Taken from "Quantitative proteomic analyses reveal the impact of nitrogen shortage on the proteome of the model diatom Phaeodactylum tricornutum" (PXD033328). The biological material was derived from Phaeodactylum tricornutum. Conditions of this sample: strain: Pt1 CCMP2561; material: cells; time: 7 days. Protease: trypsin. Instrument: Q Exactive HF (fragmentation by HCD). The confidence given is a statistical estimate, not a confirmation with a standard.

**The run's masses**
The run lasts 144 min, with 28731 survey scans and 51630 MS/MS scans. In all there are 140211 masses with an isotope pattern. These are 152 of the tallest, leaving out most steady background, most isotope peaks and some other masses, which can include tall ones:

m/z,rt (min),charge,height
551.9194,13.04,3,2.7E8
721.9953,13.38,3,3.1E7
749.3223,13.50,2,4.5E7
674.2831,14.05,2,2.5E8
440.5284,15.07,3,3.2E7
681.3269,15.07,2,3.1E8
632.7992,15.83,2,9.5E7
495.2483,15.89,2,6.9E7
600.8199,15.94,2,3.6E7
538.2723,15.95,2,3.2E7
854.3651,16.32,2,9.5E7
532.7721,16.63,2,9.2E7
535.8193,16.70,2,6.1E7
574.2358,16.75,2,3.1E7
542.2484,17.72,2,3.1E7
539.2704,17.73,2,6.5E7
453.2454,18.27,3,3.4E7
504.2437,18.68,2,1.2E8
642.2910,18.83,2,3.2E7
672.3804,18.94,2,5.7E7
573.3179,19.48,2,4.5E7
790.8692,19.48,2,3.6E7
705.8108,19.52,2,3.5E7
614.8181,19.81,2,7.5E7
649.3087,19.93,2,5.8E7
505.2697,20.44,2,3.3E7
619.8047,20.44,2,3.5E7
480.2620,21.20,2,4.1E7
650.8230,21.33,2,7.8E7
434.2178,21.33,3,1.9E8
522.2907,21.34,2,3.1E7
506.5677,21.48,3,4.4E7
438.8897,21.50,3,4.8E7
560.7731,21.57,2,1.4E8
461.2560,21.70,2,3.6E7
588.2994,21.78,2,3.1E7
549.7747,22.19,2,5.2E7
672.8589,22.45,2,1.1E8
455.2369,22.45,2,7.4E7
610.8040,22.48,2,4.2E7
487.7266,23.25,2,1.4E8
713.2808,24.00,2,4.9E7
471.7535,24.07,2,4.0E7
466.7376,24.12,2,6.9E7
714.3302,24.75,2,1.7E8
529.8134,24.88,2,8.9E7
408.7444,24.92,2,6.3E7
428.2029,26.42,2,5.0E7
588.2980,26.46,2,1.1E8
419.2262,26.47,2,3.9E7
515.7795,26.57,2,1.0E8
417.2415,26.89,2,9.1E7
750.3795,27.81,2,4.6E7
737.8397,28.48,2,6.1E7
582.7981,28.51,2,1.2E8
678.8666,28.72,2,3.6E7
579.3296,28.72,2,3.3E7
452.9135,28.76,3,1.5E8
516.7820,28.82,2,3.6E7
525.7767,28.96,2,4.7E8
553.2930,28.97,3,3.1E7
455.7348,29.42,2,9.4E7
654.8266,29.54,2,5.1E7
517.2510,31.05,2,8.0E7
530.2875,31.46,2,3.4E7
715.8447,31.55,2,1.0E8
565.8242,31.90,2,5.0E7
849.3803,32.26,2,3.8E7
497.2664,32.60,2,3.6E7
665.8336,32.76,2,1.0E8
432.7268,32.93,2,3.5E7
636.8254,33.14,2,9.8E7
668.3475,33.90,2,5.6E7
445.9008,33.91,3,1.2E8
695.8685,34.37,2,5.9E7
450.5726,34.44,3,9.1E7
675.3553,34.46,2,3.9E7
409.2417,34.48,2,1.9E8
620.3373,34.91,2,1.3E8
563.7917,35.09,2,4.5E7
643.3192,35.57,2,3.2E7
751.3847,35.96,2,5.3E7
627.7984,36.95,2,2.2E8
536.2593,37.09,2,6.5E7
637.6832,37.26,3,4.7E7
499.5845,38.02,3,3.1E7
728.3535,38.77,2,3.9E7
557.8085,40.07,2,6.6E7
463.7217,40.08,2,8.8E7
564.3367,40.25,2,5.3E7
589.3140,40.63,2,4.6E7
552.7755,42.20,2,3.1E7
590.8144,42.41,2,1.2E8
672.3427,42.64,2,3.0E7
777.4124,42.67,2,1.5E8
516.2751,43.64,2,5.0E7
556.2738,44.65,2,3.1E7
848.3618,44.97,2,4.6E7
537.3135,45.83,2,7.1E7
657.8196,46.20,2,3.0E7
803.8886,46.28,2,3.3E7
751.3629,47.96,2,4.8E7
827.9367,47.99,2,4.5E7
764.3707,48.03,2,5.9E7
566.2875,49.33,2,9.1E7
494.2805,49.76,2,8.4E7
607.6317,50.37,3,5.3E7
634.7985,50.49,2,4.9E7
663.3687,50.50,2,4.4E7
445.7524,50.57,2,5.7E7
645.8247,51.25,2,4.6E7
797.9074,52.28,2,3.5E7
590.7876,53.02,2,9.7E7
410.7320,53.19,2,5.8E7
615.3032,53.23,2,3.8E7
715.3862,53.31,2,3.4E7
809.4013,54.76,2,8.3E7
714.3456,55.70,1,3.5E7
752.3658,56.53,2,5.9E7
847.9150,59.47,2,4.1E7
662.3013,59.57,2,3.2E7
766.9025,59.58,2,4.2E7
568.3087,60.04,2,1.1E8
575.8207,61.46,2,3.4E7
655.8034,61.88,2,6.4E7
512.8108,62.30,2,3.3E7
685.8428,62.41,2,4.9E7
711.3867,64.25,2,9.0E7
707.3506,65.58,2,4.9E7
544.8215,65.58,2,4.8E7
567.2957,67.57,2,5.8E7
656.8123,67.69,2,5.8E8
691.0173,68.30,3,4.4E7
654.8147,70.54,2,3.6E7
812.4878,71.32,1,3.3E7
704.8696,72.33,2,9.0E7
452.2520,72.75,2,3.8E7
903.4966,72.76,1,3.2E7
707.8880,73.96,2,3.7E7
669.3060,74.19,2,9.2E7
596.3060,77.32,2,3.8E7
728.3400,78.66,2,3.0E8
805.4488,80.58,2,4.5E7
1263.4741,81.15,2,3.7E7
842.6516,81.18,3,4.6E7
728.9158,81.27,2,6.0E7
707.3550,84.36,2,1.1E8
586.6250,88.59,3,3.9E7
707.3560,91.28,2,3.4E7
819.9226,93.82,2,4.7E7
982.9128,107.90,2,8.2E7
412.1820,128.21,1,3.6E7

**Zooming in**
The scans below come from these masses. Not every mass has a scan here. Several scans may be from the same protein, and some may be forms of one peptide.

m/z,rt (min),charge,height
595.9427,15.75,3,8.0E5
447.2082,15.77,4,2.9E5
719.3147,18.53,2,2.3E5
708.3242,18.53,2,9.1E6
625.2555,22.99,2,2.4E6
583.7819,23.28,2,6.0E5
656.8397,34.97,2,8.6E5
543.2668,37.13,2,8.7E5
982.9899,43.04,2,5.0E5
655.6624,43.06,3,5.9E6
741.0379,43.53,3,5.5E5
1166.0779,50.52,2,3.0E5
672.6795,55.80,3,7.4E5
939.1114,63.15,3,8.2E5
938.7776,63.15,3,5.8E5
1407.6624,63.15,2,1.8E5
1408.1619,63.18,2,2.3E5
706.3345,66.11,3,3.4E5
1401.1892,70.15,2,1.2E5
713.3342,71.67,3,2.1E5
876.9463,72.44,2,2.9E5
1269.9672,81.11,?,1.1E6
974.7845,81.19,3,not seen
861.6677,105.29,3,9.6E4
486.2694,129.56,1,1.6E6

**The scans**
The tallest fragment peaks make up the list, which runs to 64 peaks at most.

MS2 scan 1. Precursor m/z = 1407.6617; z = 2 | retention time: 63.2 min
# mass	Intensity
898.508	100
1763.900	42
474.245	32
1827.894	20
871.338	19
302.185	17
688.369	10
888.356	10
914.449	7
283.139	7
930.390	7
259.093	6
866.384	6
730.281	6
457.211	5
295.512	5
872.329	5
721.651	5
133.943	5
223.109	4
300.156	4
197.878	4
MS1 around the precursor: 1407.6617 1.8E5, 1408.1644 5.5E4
Top hit: GTDEEENLVPGQVM[+15.9949]TQGDPITINANR, probability 60%
Protein: urease (PHATRDRAFT_29702, B7G7W5), if the peptide is right
Fragment matches:
m/z 259.093: int(EE)
m/z 283.139: int(PGQ)
m/z 457.211: y4-NH3
m/z 474.245: y4
m/z 688.369: y6
m/z 871.338: b8-NH3
m/z 888.356: b8
m/z 898.508: y8
m/z 914.449: y17^2+
m/z 1763.900: y17-CH4SO
m/z 1827.894: y17

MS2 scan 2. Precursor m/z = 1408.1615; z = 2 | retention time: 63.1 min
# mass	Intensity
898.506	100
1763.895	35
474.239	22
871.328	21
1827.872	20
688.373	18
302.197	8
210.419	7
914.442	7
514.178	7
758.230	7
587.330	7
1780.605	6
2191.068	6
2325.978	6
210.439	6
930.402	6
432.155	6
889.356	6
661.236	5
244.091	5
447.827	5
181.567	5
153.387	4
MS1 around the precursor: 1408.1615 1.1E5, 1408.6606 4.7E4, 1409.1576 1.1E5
Top hit: GTDEEENLVPGQVM[+15.9949]TQGDPITINANR as its M+1 isotope, probability 50% / GTDEEEN[+0.9840]LVPGQVM[+15.9949]TQGDPITINANR, probability 5%
Protein: urease (PHATRDRAFT_29702, B7G7W5), if the peptide is right
Fragment matches under the best match:
m/z 244.091: int(EN)
m/z 474.239: y4
m/z 514.178: b5-H2O
m/z 587.330: y5
m/z 661.236: b6
m/z 688.373: y6
m/z 758.230: b7-NH3
m/z 871.328: b8-NH3
m/z 898.506: y8
m/z 914.442: y17^2+
m/z 1763.895: y17-CH4SO
m/z 1827.872: y17

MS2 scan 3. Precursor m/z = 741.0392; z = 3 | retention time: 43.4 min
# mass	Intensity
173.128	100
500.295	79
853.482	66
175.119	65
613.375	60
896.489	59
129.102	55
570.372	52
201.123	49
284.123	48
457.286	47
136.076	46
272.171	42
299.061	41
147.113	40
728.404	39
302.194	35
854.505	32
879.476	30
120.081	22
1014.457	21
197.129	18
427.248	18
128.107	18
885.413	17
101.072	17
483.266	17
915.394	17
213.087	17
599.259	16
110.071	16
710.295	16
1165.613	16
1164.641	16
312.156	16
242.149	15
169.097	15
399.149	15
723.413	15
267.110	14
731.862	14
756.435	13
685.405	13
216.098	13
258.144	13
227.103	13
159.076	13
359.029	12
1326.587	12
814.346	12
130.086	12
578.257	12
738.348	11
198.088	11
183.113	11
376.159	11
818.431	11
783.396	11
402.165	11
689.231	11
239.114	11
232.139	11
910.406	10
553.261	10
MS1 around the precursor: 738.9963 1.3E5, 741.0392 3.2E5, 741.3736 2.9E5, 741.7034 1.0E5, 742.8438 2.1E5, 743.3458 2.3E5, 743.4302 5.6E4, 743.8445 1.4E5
Top hit: no peptide assigned

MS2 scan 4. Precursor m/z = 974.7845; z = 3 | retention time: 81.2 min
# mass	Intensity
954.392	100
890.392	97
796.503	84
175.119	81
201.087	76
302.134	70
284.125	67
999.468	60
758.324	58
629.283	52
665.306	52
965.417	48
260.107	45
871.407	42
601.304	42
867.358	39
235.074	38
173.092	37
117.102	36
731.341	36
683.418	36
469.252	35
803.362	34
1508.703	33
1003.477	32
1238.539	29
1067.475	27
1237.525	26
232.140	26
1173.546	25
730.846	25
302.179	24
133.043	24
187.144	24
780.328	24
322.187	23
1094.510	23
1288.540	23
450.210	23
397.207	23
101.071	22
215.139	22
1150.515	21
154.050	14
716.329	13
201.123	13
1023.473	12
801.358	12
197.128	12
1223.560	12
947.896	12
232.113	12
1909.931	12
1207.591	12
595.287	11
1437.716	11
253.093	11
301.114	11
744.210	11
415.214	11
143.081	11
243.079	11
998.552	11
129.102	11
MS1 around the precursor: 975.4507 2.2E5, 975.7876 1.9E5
Top hit: AETIAAEDILHDTGAISM[+15.9949]ISSDSQAM[+15.9949]GR, probability 90%
Protein: urease (PHATRDRAFT_29702, B7G7W5)
Fragment matches:
m/z 101.071: imm. Q
m/z 173.092: a2
m/z 175.119: y1
m/z 201.087: b2
m/z 232.140: y2
m/z 284.125: b3-H2O
m/z 302.134: b3
m/z 397.207: b4-H2O
m/z 415.214: b4
m/z 450.210: y4
m/z 601.304: y6-CH4SO
m/z 665.306: y6
m/z 716.329: y7-CH4SO
m/z 780.328: y7
m/z 801.358: b8
m/z 803.362: y8-CH4SO
m/z 867.358: y8
m/z 890.392: y9-CH4SO
m/z 954.392: y9
m/z 1003.477: y10-CH4SO
m/z 1067.475: y10
m/z 1150.515: y11-CH4SO
m/z 1508.703: b15

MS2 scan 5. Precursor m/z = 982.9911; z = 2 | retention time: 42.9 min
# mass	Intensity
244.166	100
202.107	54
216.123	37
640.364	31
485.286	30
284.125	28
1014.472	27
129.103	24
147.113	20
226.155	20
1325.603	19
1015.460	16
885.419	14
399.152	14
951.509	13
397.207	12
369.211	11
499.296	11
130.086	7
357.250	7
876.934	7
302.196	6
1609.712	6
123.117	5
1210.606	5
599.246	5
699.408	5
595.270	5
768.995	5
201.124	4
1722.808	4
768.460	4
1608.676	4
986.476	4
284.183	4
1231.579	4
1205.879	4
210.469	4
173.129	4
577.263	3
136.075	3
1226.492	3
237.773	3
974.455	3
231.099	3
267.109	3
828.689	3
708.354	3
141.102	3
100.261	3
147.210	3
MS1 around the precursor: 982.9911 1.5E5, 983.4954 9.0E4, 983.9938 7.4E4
Top hit: VTSQGFQHEPVDPADIPK, probability 90%
Protein: urease (PHATRDRAFT_29702, B7G7W5)
Fragment matches:
m/z 129.103: y1-H2O
m/z 130.086: y1-NH3
m/z 147.113: y1
m/z 173.129: a2
m/z 201.124: b2
m/z 226.155: y2-H2O
m/z 244.166: y2
m/z 267.109: int(HE)
m/z 284.125: int(DPA)
m/z 357.250: y3
m/z 397.207: int(PADI)
m/z 399.152: int(DPAD)
m/z 595.270: int(PVDPAD)
m/z 640.364: y6
m/z 885.419: b8
m/z 951.509: y9
m/z 1014.472: b9
m/z 1210.606: b11
m/z 1325.603: b12

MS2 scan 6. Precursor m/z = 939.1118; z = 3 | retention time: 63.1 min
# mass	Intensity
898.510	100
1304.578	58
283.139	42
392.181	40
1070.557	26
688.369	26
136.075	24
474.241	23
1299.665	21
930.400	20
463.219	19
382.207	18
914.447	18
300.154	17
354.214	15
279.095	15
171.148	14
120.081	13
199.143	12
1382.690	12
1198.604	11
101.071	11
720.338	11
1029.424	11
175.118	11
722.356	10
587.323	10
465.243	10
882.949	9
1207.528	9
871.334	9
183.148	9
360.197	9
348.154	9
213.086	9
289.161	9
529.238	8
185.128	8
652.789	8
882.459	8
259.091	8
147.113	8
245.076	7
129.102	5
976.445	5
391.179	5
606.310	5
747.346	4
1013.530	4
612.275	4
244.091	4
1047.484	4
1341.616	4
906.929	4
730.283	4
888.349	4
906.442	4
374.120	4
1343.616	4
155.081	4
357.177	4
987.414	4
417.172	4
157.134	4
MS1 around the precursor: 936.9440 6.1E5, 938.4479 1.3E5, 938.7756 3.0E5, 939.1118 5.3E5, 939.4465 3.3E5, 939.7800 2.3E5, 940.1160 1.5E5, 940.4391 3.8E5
Top hit: GTDEEENLVPGQVM[+15.9949]TQGDPITINANR as its M+1 isotope, probability 98%
Protein: urease (PHATRDRAFT_29702, B7G7W5)
Fragment matches:
m/z 101.071: imm. Q
m/z 175.118: y1
m/z 283.139: int(PGQ)
m/z 289.161: y2
m/z 357.177: int(ENL)
m/z 360.197: y3
m/z 374.120: int(DEE)
m/z 382.207: int(VPGQ)
m/z 474.241: y4
m/z 529.238: int(PGQVM[+15.9949])
m/z 587.323: y5
m/z 688.369: y6
m/z 871.334: b8-NH3
m/z 888.349: b8
m/z 898.510: y8
m/z 914.447: y17^2+
m/z 987.414: b9
m/z 1013.530: y9
m/z 1070.557: y10
m/z 1198.604: y11
m/z 1299.665: y12
m/z 1382.690: y13-CH4SO

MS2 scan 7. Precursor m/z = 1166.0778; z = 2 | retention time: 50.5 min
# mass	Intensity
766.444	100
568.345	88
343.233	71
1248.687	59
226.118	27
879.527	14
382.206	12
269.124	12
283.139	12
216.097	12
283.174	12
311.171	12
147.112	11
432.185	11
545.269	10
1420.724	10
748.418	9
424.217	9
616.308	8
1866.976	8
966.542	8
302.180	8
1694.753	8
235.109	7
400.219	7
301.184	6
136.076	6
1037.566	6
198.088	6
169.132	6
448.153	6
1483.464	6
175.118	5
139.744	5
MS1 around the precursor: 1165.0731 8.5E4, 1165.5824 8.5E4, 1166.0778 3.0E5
Top hit: GGTIAYAQM[+15.9949]GDPNASIPTPQPVK as its M+2 isotope, probability 85%
Protein: urease (PHATRDRAFT_29702, B7G7W5)
Fragment matches:
m/z 136.076: imm. Y
m/z 147.112: y1
m/z 198.088: b3-H2O
m/z 216.097: b3
m/z 226.118: int(PQ)
m/z 235.109: int(AY)
m/z 283.139: int(PNA)
m/z 311.171: b4-H2O
m/z 343.233: y3
m/z 382.206: b5-H2O
m/z 400.219: b5
m/z 424.217: int(PTPQ)
m/z 545.269: b6-H2O
m/z 568.345: y5
m/z 616.308: b7-H2O
m/z 766.444: y7
m/z 879.527: y8
m/z 1248.687: y12

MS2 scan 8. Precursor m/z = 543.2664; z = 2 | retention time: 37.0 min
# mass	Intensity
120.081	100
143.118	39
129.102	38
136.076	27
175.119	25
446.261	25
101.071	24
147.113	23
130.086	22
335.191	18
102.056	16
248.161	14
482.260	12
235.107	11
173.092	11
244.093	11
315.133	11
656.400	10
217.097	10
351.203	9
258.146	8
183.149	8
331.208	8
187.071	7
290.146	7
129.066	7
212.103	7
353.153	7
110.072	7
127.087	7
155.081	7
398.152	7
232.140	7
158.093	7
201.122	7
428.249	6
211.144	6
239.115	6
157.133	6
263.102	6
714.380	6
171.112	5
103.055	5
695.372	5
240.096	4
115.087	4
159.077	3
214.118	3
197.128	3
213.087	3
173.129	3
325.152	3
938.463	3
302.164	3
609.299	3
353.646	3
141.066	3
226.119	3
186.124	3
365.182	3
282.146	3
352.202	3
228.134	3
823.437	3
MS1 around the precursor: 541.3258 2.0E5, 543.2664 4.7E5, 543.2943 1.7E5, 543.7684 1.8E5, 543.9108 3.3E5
Top hit: FDQNVFSTK, probability 99%
Protein: Uncharacterized protein (PtRabX1, B7S3S7)
Fragment matches:
m/z 101.071: imm. Q
m/z 120.081: imm. F
m/z 129.102: y1-H2O
m/z 130.086: y1-NH3
m/z 147.113: y1
m/z 235.107: a2
m/z 248.161: y2
m/z 263.102: b2
m/z 335.191: y3
m/z 482.260: y4
m/z 695.372: y6
m/z 823.437: y7
m/z 938.463: y8

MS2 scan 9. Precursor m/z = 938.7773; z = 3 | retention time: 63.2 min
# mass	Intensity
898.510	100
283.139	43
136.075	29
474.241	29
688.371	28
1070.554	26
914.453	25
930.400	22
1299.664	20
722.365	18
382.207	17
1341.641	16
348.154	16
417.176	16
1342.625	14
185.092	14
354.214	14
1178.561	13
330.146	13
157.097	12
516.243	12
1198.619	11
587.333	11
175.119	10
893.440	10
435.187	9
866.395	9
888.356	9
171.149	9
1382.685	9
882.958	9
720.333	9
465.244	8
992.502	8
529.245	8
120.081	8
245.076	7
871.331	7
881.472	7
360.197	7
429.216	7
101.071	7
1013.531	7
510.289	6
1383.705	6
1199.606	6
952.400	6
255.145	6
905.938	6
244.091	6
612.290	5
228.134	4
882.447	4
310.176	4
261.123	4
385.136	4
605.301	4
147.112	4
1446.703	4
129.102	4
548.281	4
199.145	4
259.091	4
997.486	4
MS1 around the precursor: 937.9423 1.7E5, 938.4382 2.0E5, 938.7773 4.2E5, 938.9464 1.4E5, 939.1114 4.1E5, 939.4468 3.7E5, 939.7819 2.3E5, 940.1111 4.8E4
Top hit: GTDEEENLVPGQVM[+15.9949]TQGDPITINANR, probability 99%
Protein: urease (PHATRDRAFT_29702, B7G7W5)
Fragment matches:
m/z 101.071: imm. Q
m/z 175.119: y1
m/z 283.139: int(PGQ)
m/z 360.197: y3
m/z 382.207: int(VPGQ)
m/z 385.136: b4-H2O
m/z 474.241: y4
m/z 529.245: int(PGQVM[+15.9949])
m/z 587.333: y5
m/z 688.371: y6
m/z 871.331: b8-NH3
m/z 881.472: y8-NH3
m/z 888.356: b8
m/z 898.510: y8
m/z 905.938: y17-NH3^2+
m/z 914.453: y17^2+
m/z 1013.531: y9
m/z 1070.554: y10
m/z 1198.619: y11
m/z 1299.664: y12
m/z 1446.703: y13

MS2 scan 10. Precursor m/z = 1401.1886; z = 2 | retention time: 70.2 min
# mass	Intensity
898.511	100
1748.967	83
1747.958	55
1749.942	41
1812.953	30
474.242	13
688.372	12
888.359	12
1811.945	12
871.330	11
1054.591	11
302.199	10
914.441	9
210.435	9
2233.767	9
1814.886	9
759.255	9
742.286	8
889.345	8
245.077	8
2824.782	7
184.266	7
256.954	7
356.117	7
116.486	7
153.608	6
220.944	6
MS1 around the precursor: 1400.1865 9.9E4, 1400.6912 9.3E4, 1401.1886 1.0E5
Top hit: GTDEEENLVPGQVMTQGDPITINANR as its M+3 isotope, probability 55%
Protein: urease (PHATRDRAFT_29702, B7G7W5), if the peptide is right
Fragment matches:
m/z 474.242: y4
m/z 688.372: y6
m/z 871.330: b8-NH3
m/z 888.359: b8
m/z 898.511: y8

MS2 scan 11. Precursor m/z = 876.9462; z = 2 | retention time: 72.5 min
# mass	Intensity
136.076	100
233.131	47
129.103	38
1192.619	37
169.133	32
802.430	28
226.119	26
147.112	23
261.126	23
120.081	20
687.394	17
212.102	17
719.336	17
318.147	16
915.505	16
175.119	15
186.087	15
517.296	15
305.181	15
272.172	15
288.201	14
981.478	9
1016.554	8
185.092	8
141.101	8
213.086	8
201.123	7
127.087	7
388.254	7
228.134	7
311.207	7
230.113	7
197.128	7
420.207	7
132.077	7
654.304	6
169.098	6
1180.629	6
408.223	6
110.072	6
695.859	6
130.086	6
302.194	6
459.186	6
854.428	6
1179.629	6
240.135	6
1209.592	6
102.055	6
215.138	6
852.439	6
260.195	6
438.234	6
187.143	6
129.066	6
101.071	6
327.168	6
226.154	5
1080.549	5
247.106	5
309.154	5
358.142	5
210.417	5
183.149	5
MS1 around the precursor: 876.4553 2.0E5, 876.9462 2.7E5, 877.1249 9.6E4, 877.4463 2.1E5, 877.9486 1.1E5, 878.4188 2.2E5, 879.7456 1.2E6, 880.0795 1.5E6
Top hit: M[+15.9949]IGQVQVEATFLDGTK, probability 99%
Protein: urease (PHATRDRAFT_29702, B7G7W5)
Fragment matches:
m/z 101.071: imm. Q
m/z 102.055: imm. E
m/z 120.081: imm. F
m/z 129.103: y1-H2O
m/z 130.086: y1-NH3
m/z 147.112: y1
m/z 197.128: b2-CH4SO
m/z 233.131: a2
m/z 261.126: b2
m/z 305.181: y3
m/z 318.147: b3
m/z 420.207: y4
m/z 852.439: y8
m/z 981.478: y9
m/z 1080.549: y10

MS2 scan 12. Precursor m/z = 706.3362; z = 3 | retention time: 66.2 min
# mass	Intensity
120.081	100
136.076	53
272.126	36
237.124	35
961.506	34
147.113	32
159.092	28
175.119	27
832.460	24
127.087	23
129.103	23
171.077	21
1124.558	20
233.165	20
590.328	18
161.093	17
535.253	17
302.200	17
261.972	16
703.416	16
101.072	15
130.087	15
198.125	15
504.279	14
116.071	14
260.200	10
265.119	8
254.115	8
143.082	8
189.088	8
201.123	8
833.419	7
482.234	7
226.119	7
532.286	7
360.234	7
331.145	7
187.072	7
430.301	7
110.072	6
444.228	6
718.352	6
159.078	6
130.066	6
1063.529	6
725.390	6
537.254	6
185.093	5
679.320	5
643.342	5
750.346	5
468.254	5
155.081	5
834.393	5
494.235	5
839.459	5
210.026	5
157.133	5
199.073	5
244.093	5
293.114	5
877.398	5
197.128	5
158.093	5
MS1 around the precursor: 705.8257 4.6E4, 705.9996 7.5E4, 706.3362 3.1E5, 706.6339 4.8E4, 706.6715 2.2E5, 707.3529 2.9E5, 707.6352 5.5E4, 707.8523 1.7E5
Top hit: NEIHNAATIFEDNLGSSER, probability 90%
Protein: Uncharacterized protein (PHATRDRAFT_26635, B7FV45)
Fragment matches:
m/z 110.072: imm. H
m/z 120.081: imm. F
m/z 158.093: y1-NH3
m/z 175.119: y1
m/z 244.093: b2
m/z 494.235: b4
m/z 535.253: y5
m/z 679.320: b6
m/z 750.346: b7
m/z 877.398: y8

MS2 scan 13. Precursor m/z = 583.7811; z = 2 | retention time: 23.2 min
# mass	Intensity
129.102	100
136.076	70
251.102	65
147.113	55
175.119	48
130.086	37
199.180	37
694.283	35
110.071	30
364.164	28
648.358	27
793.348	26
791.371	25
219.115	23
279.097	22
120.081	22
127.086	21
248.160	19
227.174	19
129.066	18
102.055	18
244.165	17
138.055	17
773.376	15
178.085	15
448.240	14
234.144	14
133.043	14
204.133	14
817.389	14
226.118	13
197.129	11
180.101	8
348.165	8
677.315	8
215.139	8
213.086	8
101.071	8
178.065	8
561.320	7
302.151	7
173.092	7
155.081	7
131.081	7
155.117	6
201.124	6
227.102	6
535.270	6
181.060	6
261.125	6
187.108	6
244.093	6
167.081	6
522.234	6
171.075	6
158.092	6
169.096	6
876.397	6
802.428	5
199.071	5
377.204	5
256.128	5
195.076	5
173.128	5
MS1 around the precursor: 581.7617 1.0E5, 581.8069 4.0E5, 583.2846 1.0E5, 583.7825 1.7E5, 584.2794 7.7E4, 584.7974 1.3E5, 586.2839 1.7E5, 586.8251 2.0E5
Top hit: LLM[+15.9949]VGDSAC[+57.0215]GK, probability 99%
Protein: Uncharacterized protein (PtRabX1, B7S3S7)
Fragment matches:
m/z 129.102: y1-H2O
m/z 130.086: y1-NH3
m/z 133.043: imm. C(cam)
m/z 147.113: y1
m/z 187.108: y2-NH3
m/z 199.180: a2
m/z 204.133: y2
m/z 227.174: b2
m/z 364.164: y3
m/z 522.234: y5
m/z 694.283: y7
m/z 793.348: y8
Looks chimeric with: C[+57.0215]QDLISATEK (2+), giving y3 377.204, y4 448.240, y5 535.270, y6 648.358

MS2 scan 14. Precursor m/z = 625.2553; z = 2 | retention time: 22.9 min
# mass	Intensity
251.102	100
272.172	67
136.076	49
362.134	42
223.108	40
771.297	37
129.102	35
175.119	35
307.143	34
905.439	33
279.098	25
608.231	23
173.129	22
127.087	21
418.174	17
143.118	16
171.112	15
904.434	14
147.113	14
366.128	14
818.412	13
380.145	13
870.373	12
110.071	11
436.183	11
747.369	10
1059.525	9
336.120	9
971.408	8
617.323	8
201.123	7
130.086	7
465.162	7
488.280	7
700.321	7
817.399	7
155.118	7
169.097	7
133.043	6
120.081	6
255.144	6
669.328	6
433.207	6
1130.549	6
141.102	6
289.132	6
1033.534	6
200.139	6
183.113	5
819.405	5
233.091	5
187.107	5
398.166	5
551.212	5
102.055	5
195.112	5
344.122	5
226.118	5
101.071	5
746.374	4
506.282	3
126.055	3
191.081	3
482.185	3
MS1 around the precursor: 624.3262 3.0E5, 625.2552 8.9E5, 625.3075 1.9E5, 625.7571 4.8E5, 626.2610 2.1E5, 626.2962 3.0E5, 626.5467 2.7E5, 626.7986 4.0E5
Top hit: DYTVYGDEC[+57.0215]K, probability 99%
Protein: urease (PHATRDRAFT_29702, B7G7W5)
Fragment matches:
m/z 102.055: imm. E
m/z 129.102: y1-H2O
m/z 130.086: y1-NH3
m/z 133.043: imm. C(cam)
m/z 136.076: imm. Y
m/z 147.113: y1
m/z 173.129: int(TV-CO)
m/z 183.113: int(TV-H2O)
m/z 201.123: int(TV)
m/z 251.102: a2
m/z 279.098: b2
m/z 289.132: y2-H2O
m/z 307.143: y2
m/z 336.120: int(YGD)
m/z 362.134: b3-H2O
m/z 380.145: b3
m/z 418.174: y3-H2O
m/z 436.183: y3
m/z 465.162: int(YGDE)
m/z 551.212: y4
m/z 608.231: y5
m/z 771.297: y6
m/z 870.373: y7
m/z 971.408: y8

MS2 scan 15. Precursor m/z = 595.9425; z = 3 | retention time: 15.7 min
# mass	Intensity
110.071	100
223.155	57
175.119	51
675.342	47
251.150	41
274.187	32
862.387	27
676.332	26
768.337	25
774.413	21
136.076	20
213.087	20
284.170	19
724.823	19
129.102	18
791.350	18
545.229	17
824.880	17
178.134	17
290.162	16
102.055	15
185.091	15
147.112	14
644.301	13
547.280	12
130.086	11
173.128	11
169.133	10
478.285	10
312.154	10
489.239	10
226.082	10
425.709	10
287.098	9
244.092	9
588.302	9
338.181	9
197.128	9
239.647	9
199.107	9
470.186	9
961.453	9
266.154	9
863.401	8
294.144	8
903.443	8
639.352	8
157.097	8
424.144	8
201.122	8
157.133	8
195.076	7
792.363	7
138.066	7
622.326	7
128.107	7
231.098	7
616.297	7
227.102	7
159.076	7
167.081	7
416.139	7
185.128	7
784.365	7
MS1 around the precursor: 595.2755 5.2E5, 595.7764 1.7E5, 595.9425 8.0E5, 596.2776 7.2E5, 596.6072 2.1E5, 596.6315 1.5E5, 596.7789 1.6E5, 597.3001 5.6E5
Top hit: HLSPEQEDEQDFRR, probability 90%
Protein: Uncharacterized protein (PHATRDRAFT_26635, B7FV45)
Fragment matches:
m/z 102.055: imm. E
m/z 110.071: imm. H
m/z 175.119: y1
m/z 223.155: a2
m/z 239.647: y3^2+
m/z 251.150: b2
m/z 338.181: b3
m/z 425.709: y6^2+
m/z 478.285: y3
m/z 724.823: y11^2+
m/z 768.337: y12^2+
m/z 824.880: y13^2+

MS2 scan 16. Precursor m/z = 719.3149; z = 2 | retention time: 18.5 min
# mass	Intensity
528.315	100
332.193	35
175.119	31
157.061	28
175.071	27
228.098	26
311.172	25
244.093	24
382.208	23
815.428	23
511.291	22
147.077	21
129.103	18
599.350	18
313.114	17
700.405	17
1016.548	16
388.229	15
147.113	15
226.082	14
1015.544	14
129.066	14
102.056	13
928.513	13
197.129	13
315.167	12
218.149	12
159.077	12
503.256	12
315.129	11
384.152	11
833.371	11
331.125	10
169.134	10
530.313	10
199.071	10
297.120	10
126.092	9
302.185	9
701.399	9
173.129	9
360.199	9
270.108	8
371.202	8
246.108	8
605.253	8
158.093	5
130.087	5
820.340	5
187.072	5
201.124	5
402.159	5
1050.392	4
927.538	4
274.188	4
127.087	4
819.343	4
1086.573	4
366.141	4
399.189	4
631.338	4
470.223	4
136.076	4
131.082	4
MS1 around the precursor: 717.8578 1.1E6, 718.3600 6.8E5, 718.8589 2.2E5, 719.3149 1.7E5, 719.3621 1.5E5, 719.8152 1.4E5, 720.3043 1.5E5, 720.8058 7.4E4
Top hit: GALPEDSAGDDNVR and a sodium ion in place of a proton (+21.982 Da), position not fixed by the fragments, probability 40%
Protein: urease (PHATRDRAFT_29702, B7G7W5), if the peptide is right
Fragment matches:
m/z 129.066: b2
m/z 158.093: y1-NH3
m/z 175.119: y1
m/z 274.188: y2
m/z 371.202: y3-NH3
m/z 388.229: y3
m/z 503.256: y4
m/z 605.253: b6
m/z 820.340: b9
m/z 833.371: y8
m/z 1050.392: b11

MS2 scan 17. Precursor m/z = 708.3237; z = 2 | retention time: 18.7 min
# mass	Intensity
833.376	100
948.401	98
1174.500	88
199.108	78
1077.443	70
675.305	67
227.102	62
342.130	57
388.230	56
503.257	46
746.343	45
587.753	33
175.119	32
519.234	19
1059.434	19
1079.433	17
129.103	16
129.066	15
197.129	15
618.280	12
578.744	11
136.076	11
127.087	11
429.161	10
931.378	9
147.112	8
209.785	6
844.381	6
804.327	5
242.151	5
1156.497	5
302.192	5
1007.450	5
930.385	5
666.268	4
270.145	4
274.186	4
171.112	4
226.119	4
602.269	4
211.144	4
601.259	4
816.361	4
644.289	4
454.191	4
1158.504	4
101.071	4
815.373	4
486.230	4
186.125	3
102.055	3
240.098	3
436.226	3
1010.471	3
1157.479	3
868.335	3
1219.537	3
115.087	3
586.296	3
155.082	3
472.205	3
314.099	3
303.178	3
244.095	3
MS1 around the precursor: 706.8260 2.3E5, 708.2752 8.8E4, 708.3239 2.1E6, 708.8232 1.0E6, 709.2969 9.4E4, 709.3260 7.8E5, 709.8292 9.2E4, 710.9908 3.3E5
Top hit: GALPEDSAGDDNVR, probability 99%
Protein: urease (PHATRDRAFT_29702, B7G7W5)
Fragment matches:
m/z 101.071: a2
m/z 102.055: imm. E
m/z 129.066: b2
m/z 175.119: y1
m/z 199.108: int(PE-CO)
m/z 211.144: int(LP)
m/z 227.102: int(PE)
m/z 242.151: b3
m/z 244.095: int(AGD)
m/z 274.186: y2
m/z 342.130: int(PED)
m/z 388.230: y3
m/z 429.161: int(PEDS)
m/z 486.230: y4-NH3
m/z 503.257: y4
m/z 578.744: y11-H2O^2+
m/z 587.753: y11^2+
m/z 601.259: y5-NH3
m/z 618.280: y5
m/z 644.289: y12^2+
m/z 675.305: y6
m/z 746.343: y7
m/z 833.376: y8
m/z 930.385: y9-H2O
m/z 931.378: y9-NH3
m/z 948.401: y9
m/z 1059.434: y10-H2O
m/z 1077.443: y10
m/z 1157.479: y11-NH3
m/z 1174.500: y11

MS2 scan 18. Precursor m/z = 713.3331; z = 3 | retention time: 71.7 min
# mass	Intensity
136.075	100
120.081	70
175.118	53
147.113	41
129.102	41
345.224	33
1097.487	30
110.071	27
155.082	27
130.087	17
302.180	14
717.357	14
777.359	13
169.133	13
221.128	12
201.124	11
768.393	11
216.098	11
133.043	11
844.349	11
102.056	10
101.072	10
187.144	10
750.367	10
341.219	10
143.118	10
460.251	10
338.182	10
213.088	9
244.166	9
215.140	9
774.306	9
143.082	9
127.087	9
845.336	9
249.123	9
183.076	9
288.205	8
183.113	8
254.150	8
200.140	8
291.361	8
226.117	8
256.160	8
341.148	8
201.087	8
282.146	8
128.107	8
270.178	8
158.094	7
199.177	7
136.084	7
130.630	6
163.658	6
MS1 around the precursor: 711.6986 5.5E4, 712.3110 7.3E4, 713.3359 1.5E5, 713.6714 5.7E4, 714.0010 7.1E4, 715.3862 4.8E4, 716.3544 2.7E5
Top hit: none found

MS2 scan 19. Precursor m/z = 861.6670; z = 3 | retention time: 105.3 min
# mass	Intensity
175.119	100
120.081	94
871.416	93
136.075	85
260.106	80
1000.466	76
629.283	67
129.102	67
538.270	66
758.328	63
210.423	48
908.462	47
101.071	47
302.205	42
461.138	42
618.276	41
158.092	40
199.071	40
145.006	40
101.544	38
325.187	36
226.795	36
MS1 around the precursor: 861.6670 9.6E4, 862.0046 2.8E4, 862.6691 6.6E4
Top hit: none found

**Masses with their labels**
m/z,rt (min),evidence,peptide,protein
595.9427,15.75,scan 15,HLSPEQEDEQDFRR,Uncharacterized protein (B7FV45)
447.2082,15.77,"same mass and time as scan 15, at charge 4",HLSPEQEDEQDFRR,Uncharacterized protein (B7FV45)
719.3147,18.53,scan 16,"GALPEDSAGDDNVR plus a sodium ion in place of a proton (+21.982 Da), site not determined (only a guess)","urease (B7G7W5), if the peptide is right"
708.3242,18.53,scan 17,GALPEDSAGDDNVR,urease (B7G7W5)
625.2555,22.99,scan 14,DYTVYGDEC[+57.0215]K,urease (B7G7W5)
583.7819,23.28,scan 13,LLM[+15.9949]VGDSAC[+57.0215]GK,PtRabX1
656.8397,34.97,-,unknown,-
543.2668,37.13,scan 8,FDQNVFSTK,PtRabX1
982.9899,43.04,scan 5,VTSQGFQHEPVDPADIPK,urease (B7G7W5)
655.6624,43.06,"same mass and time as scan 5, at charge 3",VTSQGFQHEPVDPADIPK,urease (B7G7W5)
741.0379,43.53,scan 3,unknown,-
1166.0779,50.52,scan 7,GGTIAYAQM[+15.9949]GDPNASIPTPQPVK as its M+2 isotope,urease (B7G7W5)
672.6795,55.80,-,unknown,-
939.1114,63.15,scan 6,GTDEEENLVPGQVM[+15.9949]TQGDPITINANR as its M+1 isotope,urease (B7G7W5)
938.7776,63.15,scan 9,GTDEEENLVPGQVM[+15.9949]TQGDPITINANR,urease (B7G7W5)
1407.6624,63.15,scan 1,GTDEEENLVPGQVM[+15.9949]TQGDPITINANR (uncertain),"urease (B7G7W5), if the peptide is right"
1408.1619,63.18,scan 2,GTDEEENLVPGQVM[+15.9949]TQGDPITINANR as its M+1 isotope (uncertain),"urease (B7G7W5), if the peptide is right"
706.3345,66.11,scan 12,NEIHNAATIFEDNLGSSER,Uncharacterized protein (B7FV45)
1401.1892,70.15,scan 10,GTDEEENLVPGQVMTQGDPITINANR as its M+3 isotope (uncertain),"urease (B7G7W5), if the peptide is right"
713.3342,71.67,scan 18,unknown,-
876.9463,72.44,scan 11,M[+15.9949]IGQVQVEATFLDGTK,urease (B7G7W5)
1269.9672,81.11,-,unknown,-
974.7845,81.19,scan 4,AETIAAEDILHDTGAISM[+15.9949]ISSDSQAM[+15.9949]GR,urease (B7G7W5)
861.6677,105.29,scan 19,unknown,-
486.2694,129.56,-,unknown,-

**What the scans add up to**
- Scans 4, 5, 6, 7, 9, 11, 14 and 17: 7 peptides of urease (PHATRDRAFT_29702, B7G7W5). These scans cover residues 120-135, 170-195, 290-307, 344-353, 652-679, 699-712 and 763-785 of its 878 residues. Scans 1, 2, 10 and 16 may belong here too.
- Scans 8 and 13: 2 peptides of Uncharacterized protein (PtRabX1, B7S3S7). These scans cover residues 23-33 and 40-48 of its 230 residues.
- Scans 12 and 15: 2 peptides of Uncharacterized protein (PHATRDRAFT_26635, B7FV45). These scans cover residues 224-237 and 280-298 of its 374 residues.